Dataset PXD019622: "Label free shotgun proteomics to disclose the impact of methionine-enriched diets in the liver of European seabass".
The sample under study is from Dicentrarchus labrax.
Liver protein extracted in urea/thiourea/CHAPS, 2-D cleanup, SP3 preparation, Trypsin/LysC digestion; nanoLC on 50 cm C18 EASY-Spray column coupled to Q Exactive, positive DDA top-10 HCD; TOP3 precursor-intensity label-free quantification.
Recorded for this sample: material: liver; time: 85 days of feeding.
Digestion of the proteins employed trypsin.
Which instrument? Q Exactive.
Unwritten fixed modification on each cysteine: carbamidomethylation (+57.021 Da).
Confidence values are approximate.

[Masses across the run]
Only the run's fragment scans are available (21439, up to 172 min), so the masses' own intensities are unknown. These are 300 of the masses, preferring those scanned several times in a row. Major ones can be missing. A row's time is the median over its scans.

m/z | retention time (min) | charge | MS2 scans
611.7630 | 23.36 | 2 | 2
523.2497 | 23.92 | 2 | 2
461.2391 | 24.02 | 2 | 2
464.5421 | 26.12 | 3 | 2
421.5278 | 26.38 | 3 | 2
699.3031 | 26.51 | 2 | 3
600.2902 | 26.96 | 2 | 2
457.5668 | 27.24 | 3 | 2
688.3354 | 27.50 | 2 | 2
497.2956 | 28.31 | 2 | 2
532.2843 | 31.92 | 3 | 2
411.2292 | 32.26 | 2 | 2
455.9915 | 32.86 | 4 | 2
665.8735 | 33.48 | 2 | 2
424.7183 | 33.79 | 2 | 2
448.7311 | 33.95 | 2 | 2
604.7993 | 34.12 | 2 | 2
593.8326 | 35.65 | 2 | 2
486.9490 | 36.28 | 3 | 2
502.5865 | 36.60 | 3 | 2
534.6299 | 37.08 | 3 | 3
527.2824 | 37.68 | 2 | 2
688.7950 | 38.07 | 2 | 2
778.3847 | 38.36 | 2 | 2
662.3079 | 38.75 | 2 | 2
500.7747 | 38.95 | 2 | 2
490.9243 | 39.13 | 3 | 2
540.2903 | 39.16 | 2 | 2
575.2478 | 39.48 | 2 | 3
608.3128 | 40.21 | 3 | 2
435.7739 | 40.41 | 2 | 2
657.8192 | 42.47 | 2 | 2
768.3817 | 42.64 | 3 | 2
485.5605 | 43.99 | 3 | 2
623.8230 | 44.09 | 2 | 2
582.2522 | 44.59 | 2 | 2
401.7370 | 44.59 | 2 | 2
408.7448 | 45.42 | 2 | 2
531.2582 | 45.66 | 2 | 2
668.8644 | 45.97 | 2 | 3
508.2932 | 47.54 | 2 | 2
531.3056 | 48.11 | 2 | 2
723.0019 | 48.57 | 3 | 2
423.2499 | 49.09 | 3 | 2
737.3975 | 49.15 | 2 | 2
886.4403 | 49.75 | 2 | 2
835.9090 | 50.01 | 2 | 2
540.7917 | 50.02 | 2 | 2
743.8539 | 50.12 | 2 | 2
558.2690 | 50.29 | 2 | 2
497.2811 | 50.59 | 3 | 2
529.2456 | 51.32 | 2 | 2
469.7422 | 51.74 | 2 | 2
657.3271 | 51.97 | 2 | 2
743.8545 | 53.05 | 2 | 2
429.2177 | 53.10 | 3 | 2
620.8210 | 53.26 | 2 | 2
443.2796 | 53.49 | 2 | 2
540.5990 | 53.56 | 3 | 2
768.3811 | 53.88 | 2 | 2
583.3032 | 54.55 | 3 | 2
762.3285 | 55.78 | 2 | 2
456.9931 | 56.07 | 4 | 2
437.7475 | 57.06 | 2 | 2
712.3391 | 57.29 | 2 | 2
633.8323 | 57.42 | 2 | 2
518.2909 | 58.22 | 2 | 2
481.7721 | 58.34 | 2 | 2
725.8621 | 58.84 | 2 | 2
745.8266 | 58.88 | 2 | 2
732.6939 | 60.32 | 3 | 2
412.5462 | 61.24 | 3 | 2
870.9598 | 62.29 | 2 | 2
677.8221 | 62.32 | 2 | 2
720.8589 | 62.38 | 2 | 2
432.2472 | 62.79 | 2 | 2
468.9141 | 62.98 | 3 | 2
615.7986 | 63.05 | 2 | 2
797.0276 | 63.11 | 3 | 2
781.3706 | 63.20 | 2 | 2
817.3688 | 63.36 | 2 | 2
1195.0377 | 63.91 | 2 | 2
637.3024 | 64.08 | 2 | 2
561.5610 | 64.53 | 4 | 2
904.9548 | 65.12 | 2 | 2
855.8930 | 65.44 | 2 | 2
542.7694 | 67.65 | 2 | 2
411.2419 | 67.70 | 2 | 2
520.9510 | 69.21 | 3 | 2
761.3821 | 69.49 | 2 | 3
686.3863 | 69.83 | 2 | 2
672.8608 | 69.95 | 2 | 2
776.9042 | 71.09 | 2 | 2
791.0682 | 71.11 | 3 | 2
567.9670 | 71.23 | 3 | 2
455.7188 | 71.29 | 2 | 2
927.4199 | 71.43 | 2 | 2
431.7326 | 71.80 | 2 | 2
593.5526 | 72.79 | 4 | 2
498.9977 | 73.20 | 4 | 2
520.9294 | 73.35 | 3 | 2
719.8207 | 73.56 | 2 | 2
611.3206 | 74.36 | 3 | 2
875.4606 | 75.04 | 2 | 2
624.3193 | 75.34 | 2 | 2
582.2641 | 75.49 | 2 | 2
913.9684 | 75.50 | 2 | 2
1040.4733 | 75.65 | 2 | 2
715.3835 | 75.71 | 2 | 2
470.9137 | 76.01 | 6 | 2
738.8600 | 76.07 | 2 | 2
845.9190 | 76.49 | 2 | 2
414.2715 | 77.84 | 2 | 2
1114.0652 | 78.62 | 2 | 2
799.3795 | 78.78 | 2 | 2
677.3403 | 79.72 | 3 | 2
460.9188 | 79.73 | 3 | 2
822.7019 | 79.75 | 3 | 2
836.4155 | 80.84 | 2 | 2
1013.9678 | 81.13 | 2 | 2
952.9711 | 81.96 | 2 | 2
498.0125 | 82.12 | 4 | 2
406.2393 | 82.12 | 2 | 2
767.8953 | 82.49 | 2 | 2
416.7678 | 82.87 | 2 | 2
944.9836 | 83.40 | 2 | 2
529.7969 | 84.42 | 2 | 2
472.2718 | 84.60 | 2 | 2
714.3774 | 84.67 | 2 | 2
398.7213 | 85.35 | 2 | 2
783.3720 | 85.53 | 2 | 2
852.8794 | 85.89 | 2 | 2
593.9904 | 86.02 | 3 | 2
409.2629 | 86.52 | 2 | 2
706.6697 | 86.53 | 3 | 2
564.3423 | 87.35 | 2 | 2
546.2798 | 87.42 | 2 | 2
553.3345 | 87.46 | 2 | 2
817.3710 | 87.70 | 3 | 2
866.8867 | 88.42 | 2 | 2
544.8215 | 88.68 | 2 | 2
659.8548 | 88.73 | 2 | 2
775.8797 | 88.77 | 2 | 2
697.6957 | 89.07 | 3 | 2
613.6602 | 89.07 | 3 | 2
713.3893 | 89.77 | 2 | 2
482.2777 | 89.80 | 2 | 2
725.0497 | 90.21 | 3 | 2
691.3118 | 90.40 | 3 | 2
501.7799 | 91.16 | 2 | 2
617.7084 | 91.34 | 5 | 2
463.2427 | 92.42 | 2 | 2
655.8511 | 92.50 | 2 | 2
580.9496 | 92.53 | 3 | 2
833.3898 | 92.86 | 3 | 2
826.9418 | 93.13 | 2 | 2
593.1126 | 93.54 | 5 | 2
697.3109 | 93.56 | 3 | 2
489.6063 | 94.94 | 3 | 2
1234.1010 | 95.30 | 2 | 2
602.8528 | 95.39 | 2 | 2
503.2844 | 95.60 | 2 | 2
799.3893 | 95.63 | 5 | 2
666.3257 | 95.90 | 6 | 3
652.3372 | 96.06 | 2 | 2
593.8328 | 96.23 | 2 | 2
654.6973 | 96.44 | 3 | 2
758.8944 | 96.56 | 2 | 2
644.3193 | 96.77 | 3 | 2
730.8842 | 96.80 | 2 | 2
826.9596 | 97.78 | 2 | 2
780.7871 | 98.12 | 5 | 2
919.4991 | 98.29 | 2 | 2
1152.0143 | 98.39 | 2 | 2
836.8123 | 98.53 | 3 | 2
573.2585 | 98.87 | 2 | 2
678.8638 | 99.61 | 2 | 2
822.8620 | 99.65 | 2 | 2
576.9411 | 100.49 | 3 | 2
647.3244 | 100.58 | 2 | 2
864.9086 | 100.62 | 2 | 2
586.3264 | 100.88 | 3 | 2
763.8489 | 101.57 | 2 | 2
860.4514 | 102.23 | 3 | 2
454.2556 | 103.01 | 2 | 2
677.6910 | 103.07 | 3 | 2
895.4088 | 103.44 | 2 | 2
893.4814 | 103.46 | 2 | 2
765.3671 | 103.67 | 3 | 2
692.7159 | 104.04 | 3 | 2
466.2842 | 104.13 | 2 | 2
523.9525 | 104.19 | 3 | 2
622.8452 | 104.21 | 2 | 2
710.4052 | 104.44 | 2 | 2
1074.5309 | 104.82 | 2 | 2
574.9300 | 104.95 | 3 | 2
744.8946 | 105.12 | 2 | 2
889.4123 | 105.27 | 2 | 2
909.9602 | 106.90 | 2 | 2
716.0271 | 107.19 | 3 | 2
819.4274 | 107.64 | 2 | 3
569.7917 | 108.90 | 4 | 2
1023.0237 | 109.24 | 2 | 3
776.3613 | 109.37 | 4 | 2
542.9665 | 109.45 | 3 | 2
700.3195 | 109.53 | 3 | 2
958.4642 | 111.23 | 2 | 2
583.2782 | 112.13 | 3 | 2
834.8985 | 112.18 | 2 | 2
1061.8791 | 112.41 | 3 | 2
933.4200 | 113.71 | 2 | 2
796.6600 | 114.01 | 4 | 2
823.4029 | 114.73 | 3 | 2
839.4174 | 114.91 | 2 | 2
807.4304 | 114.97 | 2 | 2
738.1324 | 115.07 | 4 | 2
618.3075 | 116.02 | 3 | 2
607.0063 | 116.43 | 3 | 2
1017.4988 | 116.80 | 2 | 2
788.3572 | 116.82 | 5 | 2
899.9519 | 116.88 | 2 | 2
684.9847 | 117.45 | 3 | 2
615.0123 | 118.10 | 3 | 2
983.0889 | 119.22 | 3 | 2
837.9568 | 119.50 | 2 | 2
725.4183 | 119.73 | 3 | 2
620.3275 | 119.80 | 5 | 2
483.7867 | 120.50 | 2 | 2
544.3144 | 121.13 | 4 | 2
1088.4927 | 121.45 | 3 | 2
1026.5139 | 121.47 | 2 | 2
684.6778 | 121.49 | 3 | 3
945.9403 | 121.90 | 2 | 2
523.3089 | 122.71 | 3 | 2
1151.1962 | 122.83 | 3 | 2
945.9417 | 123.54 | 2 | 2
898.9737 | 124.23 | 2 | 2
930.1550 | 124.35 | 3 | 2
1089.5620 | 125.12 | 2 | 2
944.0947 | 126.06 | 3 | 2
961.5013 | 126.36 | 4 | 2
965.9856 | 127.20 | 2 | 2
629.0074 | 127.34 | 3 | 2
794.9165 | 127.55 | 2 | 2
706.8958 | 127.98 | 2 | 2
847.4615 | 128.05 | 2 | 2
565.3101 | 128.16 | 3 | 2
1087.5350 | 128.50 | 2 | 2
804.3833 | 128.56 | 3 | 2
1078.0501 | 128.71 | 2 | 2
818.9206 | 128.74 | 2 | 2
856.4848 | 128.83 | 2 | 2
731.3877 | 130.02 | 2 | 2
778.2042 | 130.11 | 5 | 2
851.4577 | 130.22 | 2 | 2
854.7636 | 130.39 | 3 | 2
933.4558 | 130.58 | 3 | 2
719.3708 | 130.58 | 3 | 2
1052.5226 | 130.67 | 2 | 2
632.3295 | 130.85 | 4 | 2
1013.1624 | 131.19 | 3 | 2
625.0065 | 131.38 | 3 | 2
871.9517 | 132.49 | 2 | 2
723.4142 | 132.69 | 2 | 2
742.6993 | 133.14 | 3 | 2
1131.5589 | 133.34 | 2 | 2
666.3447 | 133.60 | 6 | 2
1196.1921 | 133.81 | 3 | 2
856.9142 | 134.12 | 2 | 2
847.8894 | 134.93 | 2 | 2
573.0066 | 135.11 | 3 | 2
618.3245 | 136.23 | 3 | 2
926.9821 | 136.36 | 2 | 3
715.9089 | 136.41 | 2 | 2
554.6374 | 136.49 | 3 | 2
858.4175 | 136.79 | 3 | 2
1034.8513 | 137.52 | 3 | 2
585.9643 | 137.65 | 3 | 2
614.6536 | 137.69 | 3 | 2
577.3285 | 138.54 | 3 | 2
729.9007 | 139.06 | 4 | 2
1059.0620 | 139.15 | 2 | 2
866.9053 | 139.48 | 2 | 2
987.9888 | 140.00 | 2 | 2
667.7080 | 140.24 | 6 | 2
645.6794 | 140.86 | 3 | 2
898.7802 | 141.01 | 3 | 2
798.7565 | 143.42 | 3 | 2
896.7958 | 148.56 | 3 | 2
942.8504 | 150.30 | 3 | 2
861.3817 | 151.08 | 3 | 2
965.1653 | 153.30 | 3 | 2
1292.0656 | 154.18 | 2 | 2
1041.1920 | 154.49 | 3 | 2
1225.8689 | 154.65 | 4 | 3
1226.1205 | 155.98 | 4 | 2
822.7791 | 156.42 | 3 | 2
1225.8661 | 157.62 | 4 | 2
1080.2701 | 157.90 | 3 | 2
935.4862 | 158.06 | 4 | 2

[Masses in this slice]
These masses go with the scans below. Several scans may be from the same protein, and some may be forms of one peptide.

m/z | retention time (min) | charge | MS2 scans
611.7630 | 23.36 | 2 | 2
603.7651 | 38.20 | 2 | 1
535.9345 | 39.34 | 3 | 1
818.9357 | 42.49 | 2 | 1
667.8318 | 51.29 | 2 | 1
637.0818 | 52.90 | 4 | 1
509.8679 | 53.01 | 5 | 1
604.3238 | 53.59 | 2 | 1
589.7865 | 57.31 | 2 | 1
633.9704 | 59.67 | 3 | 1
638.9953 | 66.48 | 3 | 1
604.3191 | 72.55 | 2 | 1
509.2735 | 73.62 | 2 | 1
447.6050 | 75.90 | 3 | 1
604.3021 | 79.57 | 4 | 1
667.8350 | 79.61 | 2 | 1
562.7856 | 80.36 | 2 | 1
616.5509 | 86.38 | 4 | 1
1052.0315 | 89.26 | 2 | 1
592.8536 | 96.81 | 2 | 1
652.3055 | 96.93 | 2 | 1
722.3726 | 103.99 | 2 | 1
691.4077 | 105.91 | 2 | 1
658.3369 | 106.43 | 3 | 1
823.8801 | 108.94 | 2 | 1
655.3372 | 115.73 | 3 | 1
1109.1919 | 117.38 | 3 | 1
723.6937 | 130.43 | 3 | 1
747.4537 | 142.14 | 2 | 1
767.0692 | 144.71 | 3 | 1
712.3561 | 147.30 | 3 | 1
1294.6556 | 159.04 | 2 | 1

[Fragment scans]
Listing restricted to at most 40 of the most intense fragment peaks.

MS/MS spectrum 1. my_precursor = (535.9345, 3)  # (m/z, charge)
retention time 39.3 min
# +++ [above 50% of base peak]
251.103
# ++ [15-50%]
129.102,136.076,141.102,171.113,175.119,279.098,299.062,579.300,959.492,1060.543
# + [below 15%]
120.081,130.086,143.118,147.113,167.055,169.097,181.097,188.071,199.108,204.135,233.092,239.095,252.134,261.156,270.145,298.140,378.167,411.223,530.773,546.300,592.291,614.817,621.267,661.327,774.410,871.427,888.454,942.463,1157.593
Identified fragments:
175.119	y1
546.300	y4
661.327	y5
774.410	y6
888.454	y7
959.492	y8
1060.543	y9
530.773	y9^2
1157.593	y10
579.300	y10^2
614.817	y11^2
279.098	b2
378.167	b3
871.427	y7-17
942.463	y8-17
251.103	a2
141.102	internal-AP-28
143.118	internal-VA-28
169.097	internal-AP
171.113	internal-VA
181.097	internal-PT-18
199.108	internal-PT
252.134	internal-APT-18
270.145	internal-APT
136.076	imm Y
Peptide call: DYVAPTANLDQKDR
Reliability: very high

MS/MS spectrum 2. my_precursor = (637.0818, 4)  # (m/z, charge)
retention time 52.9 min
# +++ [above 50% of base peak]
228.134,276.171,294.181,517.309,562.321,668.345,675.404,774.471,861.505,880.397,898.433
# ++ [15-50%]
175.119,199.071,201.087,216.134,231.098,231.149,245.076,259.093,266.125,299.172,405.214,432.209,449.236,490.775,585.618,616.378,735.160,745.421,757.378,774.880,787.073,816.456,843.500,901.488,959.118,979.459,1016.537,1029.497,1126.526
Identified fragments:
449.236	y4
562.321	y5
675.404	y6
774.471	y7
861.505	y8
276.171	b2
405.214	b3
216.134	y2-18
432.209	y4-17
843.500	y8-18
490.775	y9-18^2
Peptide call: FKENPEPDRASIYHSVIINTSK
Reliability: high

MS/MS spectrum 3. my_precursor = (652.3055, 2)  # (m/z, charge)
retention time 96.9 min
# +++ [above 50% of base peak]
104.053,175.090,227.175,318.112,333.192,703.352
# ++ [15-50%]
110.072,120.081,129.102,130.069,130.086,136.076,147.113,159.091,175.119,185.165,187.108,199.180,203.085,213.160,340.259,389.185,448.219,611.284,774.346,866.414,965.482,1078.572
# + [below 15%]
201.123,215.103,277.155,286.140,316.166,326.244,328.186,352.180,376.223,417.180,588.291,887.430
Identified fragments:
147.113	y1
333.192	y2
448.219	y3
611.284	y4
774.346	y5
887.430	y6
203.085	b2
318.112	b3
417.180	b4
129.102	y1-18
130.086	y1-17
316.166	y2-17
175.090	a2
389.185	a4
185.165	internal-VI-28
187.108	internal-DV-28
213.160	internal-VI
215.103	internal-DV
277.155	internal-IY
286.140	internal-ADV
328.186	internal-DVI
376.223	internal-VIY
104.053	imm M
136.076	imm Y
159.091	imm W
Peptide call: MADVIYYN[Deamidated]WK
Reliability: very high

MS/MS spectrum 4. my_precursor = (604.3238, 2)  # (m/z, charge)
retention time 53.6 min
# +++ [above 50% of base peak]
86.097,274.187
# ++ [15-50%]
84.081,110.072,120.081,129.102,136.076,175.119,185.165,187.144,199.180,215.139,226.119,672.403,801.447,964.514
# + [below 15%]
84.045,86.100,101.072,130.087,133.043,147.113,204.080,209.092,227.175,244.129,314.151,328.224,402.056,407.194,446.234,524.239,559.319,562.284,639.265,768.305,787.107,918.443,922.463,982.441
Identified fragments:
175.119	y1
274.187	y2
446.234	y4
559.319	y5
672.403	y6
801.447	y7
964.514	y8
244.129	b2
407.194	b3
226.119	b2-18
199.180	internal-II-28
227.175	internal-II
84.045	imm E-18
84.081	imm K-17
86.097	imm L/I
136.076	imm Y
Peptide call: DKYEIIGDVR
Reliability: high

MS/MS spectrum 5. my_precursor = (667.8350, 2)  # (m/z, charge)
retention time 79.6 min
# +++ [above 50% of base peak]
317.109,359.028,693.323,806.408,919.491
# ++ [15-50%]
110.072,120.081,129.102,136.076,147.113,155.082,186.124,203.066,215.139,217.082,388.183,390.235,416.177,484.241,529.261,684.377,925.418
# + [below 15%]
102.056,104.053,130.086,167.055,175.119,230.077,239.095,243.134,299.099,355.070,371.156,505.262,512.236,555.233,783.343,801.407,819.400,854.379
Identified fragments:
147.113	y1
390.235	y4
505.262	y5
693.323	y7
806.408	y8
919.491	y9
203.066	b2
317.109	b3
416.177	b4
529.261	b5
129.102	y1-18
130.086	y1-17
299.099	b3-18
512.236	b5-17
388.183	a4
230.077	internal-DN
104.053	imm M
Peptide call: SDNVLLGMDGSVK
Reliability: very high

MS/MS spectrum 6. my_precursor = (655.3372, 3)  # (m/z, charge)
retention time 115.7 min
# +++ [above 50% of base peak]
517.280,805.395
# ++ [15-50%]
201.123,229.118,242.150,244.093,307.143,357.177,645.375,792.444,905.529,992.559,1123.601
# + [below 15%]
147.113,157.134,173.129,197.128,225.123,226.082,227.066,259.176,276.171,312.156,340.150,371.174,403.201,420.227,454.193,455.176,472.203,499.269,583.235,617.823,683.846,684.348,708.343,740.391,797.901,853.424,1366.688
Identified fragments:
147.113	y1
307.143	y2
420.227	y3
517.280	y4
645.375	y5
792.444	y6
905.529	y7
992.559	y8
1123.601	y9
1366.688	y11
683.846	y11^2
740.391	y12^2
797.901	y13^2
242.150	b3
403.201	y3-17
499.269	y4-18
617.823	y10-17^2
853.424	y14-17^2
173.129	internal-SL-28
201.123	internal-SL
229.118	internal-DI
244.093	internal-QD
276.171	internal-FK
357.177	internal-LQD
371.174	internal-PLC
472.203	internal-QDID
684.348	y11^2 isotope
Peptide call: GALQDIDQMSLFKPLCK
Reliability: very high

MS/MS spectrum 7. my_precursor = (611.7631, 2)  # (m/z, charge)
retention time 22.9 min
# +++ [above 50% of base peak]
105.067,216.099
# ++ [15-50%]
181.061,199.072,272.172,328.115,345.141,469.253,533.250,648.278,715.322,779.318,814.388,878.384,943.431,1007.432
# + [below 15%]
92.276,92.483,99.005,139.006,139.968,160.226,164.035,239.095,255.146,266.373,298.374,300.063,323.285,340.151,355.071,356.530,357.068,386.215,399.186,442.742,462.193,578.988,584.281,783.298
Identified fragments:
272.172	y2
386.215	y3
533.250	y4
648.278	y5
779.318	y6
878.384	y7
1007.432	y8
216.099	b2
345.141	b3
255.146	y2-17
469.253	y4-64
584.281	y5-64
715.322	y6-64
814.388	y7-64
943.431	y8-64
199.072	b2-17
328.115	b3-17
Peptide call: SQEVMDM[Oxidation]NPR
Reliability: very high

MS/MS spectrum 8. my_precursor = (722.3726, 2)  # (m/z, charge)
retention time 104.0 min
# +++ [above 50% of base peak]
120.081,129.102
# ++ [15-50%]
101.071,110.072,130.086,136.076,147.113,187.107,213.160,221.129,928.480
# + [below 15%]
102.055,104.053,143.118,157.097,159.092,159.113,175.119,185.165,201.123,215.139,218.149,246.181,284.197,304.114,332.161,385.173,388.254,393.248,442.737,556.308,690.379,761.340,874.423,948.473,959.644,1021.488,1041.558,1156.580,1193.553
Identified fragments:
147.113	y1
246.181	y2
393.248	y3
556.308	y4
928.480	y8
1041.558	y9
1156.580	y10
187.107	b2
129.102	y1-18
130.086	y1-17
385.173	b4-18
159.113	a2
304.114	internal-STD
120.081	imm F
136.076	imm Y
Peptide call: VSTDLGSDLYFVK
Reliability: very high

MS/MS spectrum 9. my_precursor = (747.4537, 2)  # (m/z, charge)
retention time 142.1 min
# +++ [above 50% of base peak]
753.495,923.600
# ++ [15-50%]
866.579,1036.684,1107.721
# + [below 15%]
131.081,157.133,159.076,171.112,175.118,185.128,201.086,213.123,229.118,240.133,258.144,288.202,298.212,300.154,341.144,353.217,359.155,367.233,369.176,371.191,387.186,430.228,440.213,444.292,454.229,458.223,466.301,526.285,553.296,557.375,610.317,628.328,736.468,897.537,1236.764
Identified fragments:
175.118	y1
288.202	y2
444.292	y4
557.375	y5
753.495	y7
866.579	y8
923.600	y9
1036.684	y10
1107.721	y11
1236.764	y12
159.076	b2
258.144	b3
387.186	b4
458.223	b5
628.328	b7
736.468	y7-17
240.133	b3-18
369.176	b4-18
440.213	b5-18
553.296	b6-18
610.317	b7-18
131.081	a2
430.228	a5
157.133	internal-AL-28
171.112	internal-AV
185.128	internal-AL
201.086	internal-EA
229.118	internal-VE
300.154	internal-AVE
367.233	internal-GLPV
371.191	internal-AVEA
466.301	internal-PVLGV
Peptide call: SAVEALGLPVLGVLR
Reliability: very high

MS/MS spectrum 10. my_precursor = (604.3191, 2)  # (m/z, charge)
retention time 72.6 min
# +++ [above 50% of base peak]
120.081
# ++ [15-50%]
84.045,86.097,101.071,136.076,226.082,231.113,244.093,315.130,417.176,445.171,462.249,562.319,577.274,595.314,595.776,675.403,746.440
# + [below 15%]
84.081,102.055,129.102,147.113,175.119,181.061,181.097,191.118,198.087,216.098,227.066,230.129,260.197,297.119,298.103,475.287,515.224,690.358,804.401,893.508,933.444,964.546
Identified fragments:
147.113	y1
260.197	y2
475.287	y4
562.319	y5
675.403	y6
746.440	y7
893.508	y8
964.546	y9
244.093	b2
315.130	b3
129.102	y1-18
226.082	b2-18
227.066	b2-17
297.119	b3-18
298.103	b3-17
445.171	b4-17
515.224	b5-18
101.071	a1
216.098	a2
595.314	precursor-18^2
84.045	imm Q-17
84.081	imm K-17
86.097	imm L/I
120.081	imm F
Peptide call: QDAFALSSQLK
Reliability: very high
Likely co-fragmented peptide: QFENLDGVMR (2+), giving y1 175.119, y4 462.249, y5 577.274, y6 690.358, y7 804.401, y8 933.444

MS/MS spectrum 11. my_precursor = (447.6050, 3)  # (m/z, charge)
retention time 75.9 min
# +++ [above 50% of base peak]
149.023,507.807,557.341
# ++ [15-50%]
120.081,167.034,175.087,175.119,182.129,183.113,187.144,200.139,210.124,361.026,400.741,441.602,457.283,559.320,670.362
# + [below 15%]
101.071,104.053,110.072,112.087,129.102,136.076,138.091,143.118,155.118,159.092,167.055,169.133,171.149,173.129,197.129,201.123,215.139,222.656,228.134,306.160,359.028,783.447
Identified fragments:
175.119	y1
222.656	y3^2
400.741	y6^2
457.283	y7^2
507.807	y8^2
557.341	y9^2
228.134	b2
670.362	y5-17
783.447	y6-17
210.124	b2-18
101.071	a1
200.139	a2
441.602	precursor-18^3
112.087	imm R-17
Peptide call: QVVTLLNELRR
Reliability: very high

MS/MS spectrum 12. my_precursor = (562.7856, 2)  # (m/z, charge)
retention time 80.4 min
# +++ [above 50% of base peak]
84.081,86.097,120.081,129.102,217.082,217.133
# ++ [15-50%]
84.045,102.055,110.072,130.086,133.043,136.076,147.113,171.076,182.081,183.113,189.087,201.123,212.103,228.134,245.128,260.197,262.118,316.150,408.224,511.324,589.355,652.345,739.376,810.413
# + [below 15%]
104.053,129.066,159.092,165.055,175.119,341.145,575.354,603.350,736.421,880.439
Identified fragments:
147.113	y1
260.197	y2
589.355	y5
736.421	y6
129.102	y1-18
130.086	y1-17
102.055	a1
201.123	a2
84.045	imm E-18
84.081	imm K-17
86.097	imm L/I
120.081	imm F
133.043	imm C(cam)
Peptide call: EVCFTVEIK
Reliability: very high
Likely co-fragmented peptide: TDVASPFGGFK (2+), giving b2 217.082, b3 316.150, y4 408.224, y6 652.345, y7 739.376, y8 810.413

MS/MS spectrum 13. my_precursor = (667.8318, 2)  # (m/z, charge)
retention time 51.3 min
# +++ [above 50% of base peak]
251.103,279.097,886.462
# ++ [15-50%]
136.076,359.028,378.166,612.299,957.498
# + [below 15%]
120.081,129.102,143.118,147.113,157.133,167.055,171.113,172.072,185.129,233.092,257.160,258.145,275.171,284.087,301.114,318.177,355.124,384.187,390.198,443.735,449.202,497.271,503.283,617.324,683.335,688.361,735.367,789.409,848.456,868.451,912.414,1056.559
Compared with scan 1, the neutral mass is about 271.13 Da lighter. Recurring here: scan 1's b2 and b3. Moved by the same mass: scan 1's y4 to 275.171 (y2 here), y5 to 390.198 (y3 here), y6 to 503.283 (y4 here), y7 to 617.324 (y5 here), y8 to 688.361 (y6 here).
Identified fragments:
147.113	y1
275.171	y2
390.198	y3
503.283	y4
617.324	y5
688.361	y6
789.409	y7
886.462	y8
443.735	y8^2
957.498	y9
1056.559	y10
279.097	b2
378.166	b3
449.202	b4
129.102	y1-18
257.160	y2-18
258.145	y2-17
868.451	y8-18
251.103	a2
143.118	internal-VA-28
171.113	internal-VA
384.187	internal-PTAN
497.271	internal-PTANL
612.299	internal-PTANLD
136.076	imm Y
Peptide call: DYVAPTANLDQK
Reliability: very high

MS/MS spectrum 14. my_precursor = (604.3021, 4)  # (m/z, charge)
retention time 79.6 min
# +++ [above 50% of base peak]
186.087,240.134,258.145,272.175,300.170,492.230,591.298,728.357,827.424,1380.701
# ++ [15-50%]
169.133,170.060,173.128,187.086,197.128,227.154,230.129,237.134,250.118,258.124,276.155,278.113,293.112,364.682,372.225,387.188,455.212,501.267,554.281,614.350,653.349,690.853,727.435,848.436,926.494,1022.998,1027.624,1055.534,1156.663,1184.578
Identified fragments:
276.155	y2
492.230	y4
591.298	y5
728.357	y6
364.682	y6^2
827.424	y7
926.494	y8
1055.534	y9
1184.578	y10
1380.701	y12
690.853	y12^2
300.170	b2
258.145	y2-18
387.188	y3-18
272.175	a2
169.133	internal-PV-28
186.087	internal-AN
197.128	internal-PV
230.129	internal-WA-28
237.134	internal-VH
250.118	internal-NY-28
258.124	internal-WA
278.113	internal-NY
293.112	internal-YE
455.212	internal-PVEE
554.281	internal-PVEEV
653.349	internal-PVEEVV
Peptide call: IWANYEEKPVEEVVHVSEEK
Reliability: very high

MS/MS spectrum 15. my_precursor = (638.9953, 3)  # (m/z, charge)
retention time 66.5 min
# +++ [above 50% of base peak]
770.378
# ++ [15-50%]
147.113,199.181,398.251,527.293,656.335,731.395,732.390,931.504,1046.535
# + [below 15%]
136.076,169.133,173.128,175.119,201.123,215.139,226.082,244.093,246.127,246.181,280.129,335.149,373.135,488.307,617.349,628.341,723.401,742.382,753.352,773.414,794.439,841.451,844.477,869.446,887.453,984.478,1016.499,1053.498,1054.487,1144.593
Identified fragments:
147.113	y1
246.181	y2
488.307	y4
617.349	y5
731.395	y6
844.477	y7
931.504	y8
1046.535	y9
398.251	b3
527.293	b4
656.335	b5
770.378	b6
869.446	b7
984.478	b8
753.352	b6-17
1053.498	b9-18
1054.487	b9-17
628.341	a5
742.382	a6
841.451	a7
173.128	internal-SL-28
201.123	internal-SL
226.082	internal-EN-18
244.093	internal-EN
373.135	internal-EEN
Peptide call: RQLEENVDSLNEELVK
Reliability: very high

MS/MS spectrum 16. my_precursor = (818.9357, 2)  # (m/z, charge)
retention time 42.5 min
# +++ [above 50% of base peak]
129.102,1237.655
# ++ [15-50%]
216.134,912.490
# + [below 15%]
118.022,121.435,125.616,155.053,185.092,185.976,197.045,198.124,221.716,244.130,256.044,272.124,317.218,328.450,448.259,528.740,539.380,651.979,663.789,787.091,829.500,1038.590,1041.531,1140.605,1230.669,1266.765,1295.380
Identified fragments:
912.490	y9
1041.531	y10
1140.605	y11
1237.655	y12
185.092	b2
272.124	b3
244.130	a3
198.124	internal-SK-18
216.134	internal-SK
Peptide call: [Acetyl]-AASKPVEPQSGTGLPR
Reliability: high

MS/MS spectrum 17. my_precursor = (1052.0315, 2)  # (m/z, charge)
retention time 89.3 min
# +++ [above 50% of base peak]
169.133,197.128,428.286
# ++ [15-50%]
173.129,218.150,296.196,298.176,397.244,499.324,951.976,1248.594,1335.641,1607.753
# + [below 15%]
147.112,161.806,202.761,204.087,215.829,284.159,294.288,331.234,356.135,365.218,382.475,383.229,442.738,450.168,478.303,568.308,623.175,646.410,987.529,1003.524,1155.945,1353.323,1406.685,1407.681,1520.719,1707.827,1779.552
Identified fragments: no assignments
Peptide call: no confident match

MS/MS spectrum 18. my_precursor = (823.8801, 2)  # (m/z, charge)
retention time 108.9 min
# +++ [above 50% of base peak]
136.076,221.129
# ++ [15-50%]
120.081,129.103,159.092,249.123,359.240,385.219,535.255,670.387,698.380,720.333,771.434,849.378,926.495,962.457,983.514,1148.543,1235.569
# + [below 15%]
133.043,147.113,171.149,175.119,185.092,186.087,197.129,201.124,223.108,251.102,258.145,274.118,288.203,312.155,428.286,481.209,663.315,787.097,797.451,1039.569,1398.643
Identified fragments:
147.113	y1
535.255	y4
663.315	y5
720.333	y6
849.378	y7
962.457	y8
1148.543	y9
1235.569	y10
1398.643	y11
249.123	b2
129.103	y1-18
258.145	y2-18
481.209	b4-18
221.129	a2
186.087	internal-GQ
223.108	internal-YS-28
251.102	internal-YS
274.118	internal-SW
120.081	imm F
133.043	imm C(cam)
136.076	imm Y
159.092	imm W
Peptide call: TFYSWLEGQCVEK
Reliability: very high

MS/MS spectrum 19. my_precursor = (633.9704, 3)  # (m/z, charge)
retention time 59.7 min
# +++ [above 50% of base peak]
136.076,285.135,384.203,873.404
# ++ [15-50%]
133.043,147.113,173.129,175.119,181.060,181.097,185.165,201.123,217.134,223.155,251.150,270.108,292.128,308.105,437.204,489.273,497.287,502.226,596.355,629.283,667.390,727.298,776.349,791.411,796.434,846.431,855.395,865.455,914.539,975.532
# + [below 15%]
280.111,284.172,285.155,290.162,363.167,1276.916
Identified fragments:
147.113	y1
284.172	y2
629.283	y5
776.349	y6
873.404	y7
437.204	y7^2
285.135	b2
384.203	b3
497.287	b4
596.355	b5
667.390	b6
796.434	b7
280.111	internal-FC-28
308.105	internal-FC
727.298	internal-PFCQGH
133.043	imm C(cam)
Peptide call: FHVIVAECAPFCQGHK
Reliability: very high

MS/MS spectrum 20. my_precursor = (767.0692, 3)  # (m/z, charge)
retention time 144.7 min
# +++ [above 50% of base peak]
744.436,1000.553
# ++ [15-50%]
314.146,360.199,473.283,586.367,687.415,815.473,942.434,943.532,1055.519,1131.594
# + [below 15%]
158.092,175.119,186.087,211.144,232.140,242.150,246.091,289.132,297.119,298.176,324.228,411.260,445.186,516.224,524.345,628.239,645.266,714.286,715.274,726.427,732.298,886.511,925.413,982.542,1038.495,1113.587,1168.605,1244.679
Identified fragments:
175.119	y1
232.140	y2
360.199	y3
473.283	y4
586.367	y5
687.415	y6
744.436	y7
815.473	y8
886.511	y9
943.532	y10
1000.553	y11
1131.594	y12
1244.679	y13
186.087	b2
314.146	b3
445.186	b4
516.224	b5
645.266	b6
732.298	b7
942.434	b9
1055.519	b10
1168.605	b11
726.427	y7-18
982.542	y11-18
1113.587	y12-18
297.119	b3-17
628.239	b6-17
714.286	b7-18
715.274	b7-17
925.413	b9-17
1038.495	b10-17
158.092	a2
211.144	internal-PL
242.150	internal-LQ
246.091	internal-MGG
298.176	internal-SPL
324.228	internal-PLL
411.260	internal-SPLL
Peptide call: NAQMAESPLLLMGGAAGTLLQGR
Reliability: very high

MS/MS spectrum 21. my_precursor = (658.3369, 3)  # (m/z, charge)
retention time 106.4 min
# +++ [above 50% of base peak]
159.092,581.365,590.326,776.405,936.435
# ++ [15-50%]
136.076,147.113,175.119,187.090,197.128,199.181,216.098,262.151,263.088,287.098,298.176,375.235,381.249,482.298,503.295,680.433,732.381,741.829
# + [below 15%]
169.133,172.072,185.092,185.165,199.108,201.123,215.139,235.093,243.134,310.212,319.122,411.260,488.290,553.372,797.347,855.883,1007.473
Identified fragments:
175.119	y1
262.151	y2
375.235	y3
503.295	y4
590.326	y5
776.405	y6
936.435	y7
1007.473	y8
199.108	b2
298.176	b3
411.260	b4
482.298	b5
581.365	b6
680.433	b7
553.372	a6
169.133	internal-PV-28
172.072	internal-GN
197.128	internal-PV
201.123	internal-IS
216.098	internal-SQ
287.098	internal-GND
310.212	internal-PVI
381.249	internal-PVIA
159.092	imm W
Peptide call: TPVIAVVGNDACWSQISR
Reliability: very high

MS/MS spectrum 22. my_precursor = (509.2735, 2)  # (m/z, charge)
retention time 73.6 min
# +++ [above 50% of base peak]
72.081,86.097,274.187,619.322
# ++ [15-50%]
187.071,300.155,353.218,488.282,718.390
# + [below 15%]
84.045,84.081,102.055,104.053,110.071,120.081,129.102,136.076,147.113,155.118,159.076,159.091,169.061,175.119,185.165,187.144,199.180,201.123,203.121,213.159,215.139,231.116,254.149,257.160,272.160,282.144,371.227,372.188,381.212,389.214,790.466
Identified fragments:
175.119	y1
274.187	y2
389.214	y3
488.282	y4
619.322	y5
718.390	y6
187.071	b2
300.155	b3
257.160	y2-17
372.188	y3-17
169.061	b2-18
282.144	b3-18
381.212	b4-18
102.055	a1
159.076	a2
272.160	a3
185.165	internal-LV-28
203.121	internal-VM-28
213.159	internal-LV
231.116	internal-VM
72.081	imm V
84.045	imm E-18
86.097	imm L/I
104.053	imm M
Peptide call: EGLVMVDVR
Reliability: very high

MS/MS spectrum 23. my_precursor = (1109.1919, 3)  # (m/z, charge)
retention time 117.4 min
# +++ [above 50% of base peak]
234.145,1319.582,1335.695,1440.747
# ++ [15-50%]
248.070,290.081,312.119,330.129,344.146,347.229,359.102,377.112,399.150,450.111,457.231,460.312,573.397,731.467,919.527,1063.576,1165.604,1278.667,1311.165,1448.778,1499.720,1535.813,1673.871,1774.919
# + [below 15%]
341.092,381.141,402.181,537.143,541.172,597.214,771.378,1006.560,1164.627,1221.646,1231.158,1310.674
Identified fragments:
234.145	y2
347.229	y3
460.312	y4
573.397	y5
731.467	y7
919.527	y9
1006.560	y10
1063.576	y11
1164.627	y12
1221.646	y13
1278.667	y14
1335.695	y15
1448.778	y16
1535.813	y17
1310.674	y26^2
330.129	b3
312.119	b3-18
399.150	b4-18
248.070	internal-SC
290.081	internal-CE
359.102	internal-ESC-18
377.112	internal-ESC
402.181	internal-CLQ
450.111	internal-CEC
537.143	internal-SCEC
1311.165	y26^2 isotope
Peptide call: EAESCECLQGFQLTHSLGGGTGSGMGTLLISK
Reliability: very high

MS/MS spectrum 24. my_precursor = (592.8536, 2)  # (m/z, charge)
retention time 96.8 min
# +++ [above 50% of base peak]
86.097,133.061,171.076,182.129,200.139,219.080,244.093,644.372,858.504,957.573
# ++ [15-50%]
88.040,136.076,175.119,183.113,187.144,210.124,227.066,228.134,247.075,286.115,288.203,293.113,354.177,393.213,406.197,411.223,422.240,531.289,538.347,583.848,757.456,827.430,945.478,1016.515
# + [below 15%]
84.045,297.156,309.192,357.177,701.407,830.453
Identified fragments:
175.119	y1
288.203	y2
531.289	y4
644.372	y5
757.456	y6
858.504	y7
957.573	y8
228.134	b2
210.124	b2-18
309.192	b3-18
411.223	b4-17
200.139	a2
583.848	precursor-18^2
244.093	internal-NE
357.177	internal-LNE
84.045	imm E-18
86.097	imm L/I
Peptide call: QVVTLLNELR
Reliability: very high
Likely co-fragmented peptide: DMLGGNGIADEYHIIR (3+), giving b2 247.075, y4 538.347, y5 701.407, y6 830.453, y7 945.478, y8 1016.515

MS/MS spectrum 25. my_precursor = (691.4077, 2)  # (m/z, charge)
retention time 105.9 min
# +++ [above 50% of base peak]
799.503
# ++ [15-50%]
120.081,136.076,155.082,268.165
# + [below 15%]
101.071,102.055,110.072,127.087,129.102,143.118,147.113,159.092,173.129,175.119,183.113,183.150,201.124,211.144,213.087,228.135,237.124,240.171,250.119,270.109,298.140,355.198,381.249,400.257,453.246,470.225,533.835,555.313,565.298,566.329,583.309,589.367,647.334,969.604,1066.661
Identified fragments:
175.119	y1
589.367	y5
799.503	y7
400.257	y7^2
969.604	y9
1066.661	y10
533.835	y10^2
201.124	b2
470.225	b5
583.309	b6
183.113	b2-18
298.140	b3-18
565.298	b6-18
173.129	a2
555.313	a6
127.087	internal-PG-28
155.082	internal-PG
183.150	internal-IP-28
211.144	internal-IP
213.087	internal-DP
268.165	internal-PGI
270.109	internal-DPG
381.249	internal-GIPI
Peptide call: LSDPGIPITVLTR
Reliability: very high

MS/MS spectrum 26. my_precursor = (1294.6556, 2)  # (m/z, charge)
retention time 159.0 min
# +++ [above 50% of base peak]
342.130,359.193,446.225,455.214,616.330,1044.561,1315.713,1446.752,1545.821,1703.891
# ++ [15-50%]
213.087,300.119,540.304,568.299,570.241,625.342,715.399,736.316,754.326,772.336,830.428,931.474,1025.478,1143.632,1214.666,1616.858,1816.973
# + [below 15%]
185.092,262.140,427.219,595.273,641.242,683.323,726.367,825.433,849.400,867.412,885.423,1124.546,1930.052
Identified fragments:
262.140	y2
359.193	y3
446.225	y4
616.330	y6
715.399	y7
830.428	y8
931.474	y9
1044.561	y10
1143.632	y11
1214.666	y12
1315.713	y13
1446.752	y14
1545.821	y15
1616.858	y16
1703.891	y17
1816.973	y18
1930.052	y19
772.336	b7
885.423	b8
300.119	b3-18
641.242	b6-18
754.326	b7-18
867.412	b8-18
1025.478	b10-18
1124.546	b11-18
185.092	internal-SP
213.087	internal-PD
342.130	internal-PDE
455.214	internal-PDEL
568.299	internal-PDELL
Peptide call: DTTPDELLSAVMTAVLTDVGLSPDK
Reliability: very high

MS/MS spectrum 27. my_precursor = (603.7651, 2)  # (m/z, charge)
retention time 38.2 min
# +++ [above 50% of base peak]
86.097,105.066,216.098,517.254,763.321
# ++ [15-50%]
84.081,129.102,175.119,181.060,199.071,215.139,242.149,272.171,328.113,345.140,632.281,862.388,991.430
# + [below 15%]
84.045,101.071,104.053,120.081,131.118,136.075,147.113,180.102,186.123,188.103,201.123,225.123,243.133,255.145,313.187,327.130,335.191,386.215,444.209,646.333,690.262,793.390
Against scan 7, this peptide measures about 16.00 Da lighter. The peaks in common include that scan's b2, b3, y2 and y3. Moved by the same mass: that scan's y4 to 517.254, y5 to 632.281, y6 to 763.321, y7 to 862.388, y8 to 991.430.
Identified fragments:
175.119	y1
272.171	y2
386.215	y3
517.254	y4
632.281	y5
763.321	y6
862.388	y7
991.430	y8
216.098	b2
345.140	b3
444.209	b4
255.145	y2-17
199.071	b2-17
327.130	b3-18
328.113	b3-17
188.103	a2
84.045	imm E-18
101.071	imm Q
104.053	imm M
Peptide call: SQEVMDMNPR
Reliability: very high

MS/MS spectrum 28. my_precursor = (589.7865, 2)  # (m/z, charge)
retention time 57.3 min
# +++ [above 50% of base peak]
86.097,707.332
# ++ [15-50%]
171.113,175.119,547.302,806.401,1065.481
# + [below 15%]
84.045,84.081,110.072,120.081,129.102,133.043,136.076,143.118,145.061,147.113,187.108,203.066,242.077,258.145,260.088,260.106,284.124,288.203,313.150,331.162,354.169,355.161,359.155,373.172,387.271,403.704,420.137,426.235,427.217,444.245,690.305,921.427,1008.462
Identified fragments:
175.119	y1
288.203	y2
387.271	y3
547.302	y4
707.332	y5
354.169	y5^2
806.401	y6
403.704	y6^2
921.427	y7
1008.462	y8
1065.481	y9
171.113	b2
258.145	b3
373.172	b4
690.305	y5-17
355.161	b4-18
143.118	a2
145.061	internal-GS
203.066	internal-SD
242.077	internal-GSD-18
260.088	internal-GSD
260.106	internal-VC
359.155	internal-GSDV
420.137	internal-VCC
86.097	imm L/I
133.043	imm C(cam)
Peptide call: LGSDVCCVLR
Reliability: very high

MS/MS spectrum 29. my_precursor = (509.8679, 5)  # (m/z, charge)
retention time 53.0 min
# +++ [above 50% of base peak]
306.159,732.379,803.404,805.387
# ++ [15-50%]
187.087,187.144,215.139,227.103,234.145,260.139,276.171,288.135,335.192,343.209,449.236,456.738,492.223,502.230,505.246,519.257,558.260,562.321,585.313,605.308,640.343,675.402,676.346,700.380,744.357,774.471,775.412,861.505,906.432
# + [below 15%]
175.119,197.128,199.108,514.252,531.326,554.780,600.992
Same neutral mass as scan 2, at another charge and at about the same time. Recurring here: scan 2's b2, y4, y5, y6, y7 and y8.
Identified fragments:
234.145	y2
335.192	y3
449.236	y4
562.321	y5
675.402	y6
774.471	y7
861.505	y8
600.992	y16^3
276.171	b2
519.257	b4
502.230	b4-17
640.343	internal-PDRASI
Peptide call: FKENPEPDRASIYHSVIINTSK
Reliability: high

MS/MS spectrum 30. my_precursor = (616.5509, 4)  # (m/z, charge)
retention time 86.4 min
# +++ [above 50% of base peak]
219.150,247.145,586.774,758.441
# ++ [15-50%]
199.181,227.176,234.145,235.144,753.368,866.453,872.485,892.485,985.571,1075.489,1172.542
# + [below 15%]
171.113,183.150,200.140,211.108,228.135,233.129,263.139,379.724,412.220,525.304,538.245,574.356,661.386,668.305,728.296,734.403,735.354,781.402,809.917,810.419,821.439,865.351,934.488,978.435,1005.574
Identified fragments:
728.296	y5
865.351	y6
978.435	y7
1075.489	y8
538.245	y8^2
1172.542	y9
586.774	y9^2
668.305	y10^2
753.368	b6
866.453	b7
735.354	b6-18
Peptide call: LWHTTNIYVYPPLHEYCEK
Reliability: high
Likely co-fragmented peptide: FVINPSGGLISK (2+), giving y2 234.145, b2 247.145, y6 574.356, y7 661.386, y8 758.441, y9 872.485, y10 985.571

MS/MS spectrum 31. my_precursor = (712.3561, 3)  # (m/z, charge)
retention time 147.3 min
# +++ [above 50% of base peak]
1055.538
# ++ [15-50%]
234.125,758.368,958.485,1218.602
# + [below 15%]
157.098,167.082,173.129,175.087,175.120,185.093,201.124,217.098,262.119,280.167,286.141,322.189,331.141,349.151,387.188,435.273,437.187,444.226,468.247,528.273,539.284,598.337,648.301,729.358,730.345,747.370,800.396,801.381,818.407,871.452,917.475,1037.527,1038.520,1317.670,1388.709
Identified fragments:
175.120	y1
322.189	y2
435.273	y3
598.337	y4
758.368	y5
871.452	y6
958.485	y7
1055.538	y8
528.273	y8^2
1218.602	y9
1317.670	y10
1388.709	y11
262.119	b2
349.151	b3
648.301	b6
747.370	b7
818.407	b8
917.475	b9
1037.527	y8-18
1038.520	y8-17
331.141	b3-18
444.226	b4-18
729.358	b7-18
730.345	b7-17
800.396	b8-18
801.381	b8-17
234.125	a2
157.098	internal-PS-28
167.082	internal-PS-18
173.129	internal-SL-28
185.093	internal-PS
201.124	internal-SL
286.141	internal-ADV
387.188	internal-SLAD
437.187	internal-ICY
Peptide call: NFSLADVAVYPSICYLFR
Reliability: very high

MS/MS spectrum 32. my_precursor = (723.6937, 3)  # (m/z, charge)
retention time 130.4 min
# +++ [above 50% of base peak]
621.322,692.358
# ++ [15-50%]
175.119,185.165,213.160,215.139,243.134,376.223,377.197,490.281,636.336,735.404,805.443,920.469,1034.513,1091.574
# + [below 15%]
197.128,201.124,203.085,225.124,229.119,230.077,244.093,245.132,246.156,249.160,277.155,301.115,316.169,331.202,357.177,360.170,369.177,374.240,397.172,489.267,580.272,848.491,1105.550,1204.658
Identified fragments:
175.119	y1
246.156	y2
377.197	y3
490.281	y4
621.322	y5
692.358	y6
805.443	y7
920.469	y8
1034.513	y9
1105.550	y10
213.160	b2
376.223	b3
360.170	y3-17
185.165	a2
197.128	internal-LT-18
201.124	internal-DL-28
203.085	internal-AM
215.139	internal-LT
229.119	internal-DL
230.077	internal-ND
245.132	internal-ML
249.160	internal-IY-28
277.155	internal-IY
301.115	internal-AND
316.169	internal-LAM
Peptide call: VIYLTNSGSEANDLAMLMAR
Reliability: very high

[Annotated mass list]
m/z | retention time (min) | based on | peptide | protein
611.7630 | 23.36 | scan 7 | SQEVMDM[Oxidation]NPR | Glutathione S-transferase rho (A0A8P4G7K0)
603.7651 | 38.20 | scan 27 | SQEVMDMNPR | Glutathione S-transferase rho (A0A8P4G7K0)
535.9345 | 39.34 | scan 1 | DYVAPTANLDQKDR | snd1
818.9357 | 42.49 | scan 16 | [Acetyl]-AASKPVEPQSGTGLPR | Mitochondrial import receptor subunit TOM70 (A0A8C4GQS6)
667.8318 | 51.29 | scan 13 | DYVAPTANLDQK | snd1
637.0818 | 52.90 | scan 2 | FKENPEPDRASIYHSVIINTSK | Flavin-containing monooxygenase (A0A8C4GFU2)
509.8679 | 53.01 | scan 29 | FKENPEPDRASIYHSVIINTSK | Flavin-containing monooxygenase (A0A8C4GFU2)
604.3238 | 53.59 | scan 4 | DKYEIIGDVR | Alanine--glyoxylate aminotransferase 2, mitochondrial (A0A8C4HAX1)
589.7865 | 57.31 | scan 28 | LGSDVCCVLR | pmvk
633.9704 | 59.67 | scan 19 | FHVIVAECAPFCQGHK | eif2b2
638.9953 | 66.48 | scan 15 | RQLEENVDSLNEELVK | Kinesin-like protein (A0A8C4HBH8)
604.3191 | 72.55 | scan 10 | QDAFALSSQLK | 3-ketoacyl-CoA thiolase B, peroxisomal (A0A8P4GCH1)
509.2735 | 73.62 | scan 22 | EGLVMVDVR | snd1
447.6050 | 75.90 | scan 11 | QVVTLLNELRR | 3-ketoacyl-CoA thiolase B, peroxisomal (A0A8P4GCH1)
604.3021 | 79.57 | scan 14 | IWANYEEKPVEEVVHVSEEK | snd1
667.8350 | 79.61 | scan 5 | SDNVLLGMDGSVK | pak2b
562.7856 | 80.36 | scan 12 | EVCFTVEIK | snd1
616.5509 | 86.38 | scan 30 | LWHTTNIYVYPPLHEYCEK | Alanine--glyoxylate aminotransferase 2, mitochondrial (A0A8C4HAX1)
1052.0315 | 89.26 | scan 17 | no label | -
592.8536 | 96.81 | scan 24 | QVVTLLNELR | 3-ketoacyl-CoA thiolase B, peroxisomal (A0A8P4GCH1)
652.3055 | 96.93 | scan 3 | MADVIYYN[Deamidated]WK | Glutathione S-transferase rho (A0A8P4G7K0)
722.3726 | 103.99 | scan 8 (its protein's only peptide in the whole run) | VSTDLGSDLYFVK | RNA polymerase-associated protein LEO1 (A0A8C4IFQ4) (rests on one peptide)
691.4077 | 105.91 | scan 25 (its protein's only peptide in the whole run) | LSDPGIPITVLTR | jak1 (rests on one peptide)
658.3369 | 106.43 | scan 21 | TPVIAVVGNDACWSQISR | 2-hydroxyacyl-CoA lyase 2 (A0A8C4EM05)
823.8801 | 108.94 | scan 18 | TFYSWLEGQCVEK | ero1a
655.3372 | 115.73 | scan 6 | GALQDIDQMSLFKPLCK | 2-hydroxyacyl-CoA lyase 2 (A0A8C4EM05)
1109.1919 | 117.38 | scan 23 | EAESCECLQGFQLTHSLGGGTGSGMGTLLISK | a variant or close relative of tubb2b
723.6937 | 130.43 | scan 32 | VIYLTNSGSEANDLAMLMAR | Alanine--glyoxylate aminotransferase 2, mitochondrial (A0A8C4HAX1)
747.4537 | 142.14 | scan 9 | SAVEALGLPVLGVLR | 3-ketoacyl-CoA thiolase B, peroxisomal (A0A8P4GCH1)
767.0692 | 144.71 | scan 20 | NAQMAESPLLLMGGAAGTLLQGR | 2-hydroxyacyl-CoA lyase 2 (A0A8C4EM05)
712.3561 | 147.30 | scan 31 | NFSLADVAVYPSICYLFR | Glutathione S-transferase rho (A0A8P4G7K0)
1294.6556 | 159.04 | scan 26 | DTTPDELLSAVMTAVLTDVGLSPDK | 3-ketoacyl-CoA thiolase B, peroxisomal (A0A8P4GCH1)

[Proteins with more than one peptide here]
- Scans 1, 12, 13, 14 and 22: 5 peptides of Staphylococcal nuclease domain-containing protein (snd1, A0A8P4FZI6). These scans cover residues 93-101, 328-341, 658-677 and 859-867 of its 911 residues.
- Scans 3, 7, 27 and 31: 3 peptides of Glutathione S-transferase rho (A0A8P4G7K0). These scans cover residues 45-54, 91-100 and 141-158 of its 203 residues.
- Scans 4, 30 and 32: 3 peptides of Alanine--glyoxylate aminotransferase 2, mitochondrial (LOC127370292, A0A8C4HAX1). These scans cover residues 139-157, 168-187 and 427-436 of its 516 residues.
- Scans 6, 20 and 21: 3 peptides of 2-hydroxyacyl-CoA lyase 2 (A0A8C4EM05). These scans cover residues 135-174 and 539-556 of its 632 residues.
- Scans 9, 10, 11, 24 and 26: 5 peptides of 3-ketoacyl-CoA thiolase B, peroxisomal (A0A8P4GCH1). These scans cover residues 64-88, 197-207, 289-303 and 384-394 of its 422 residues.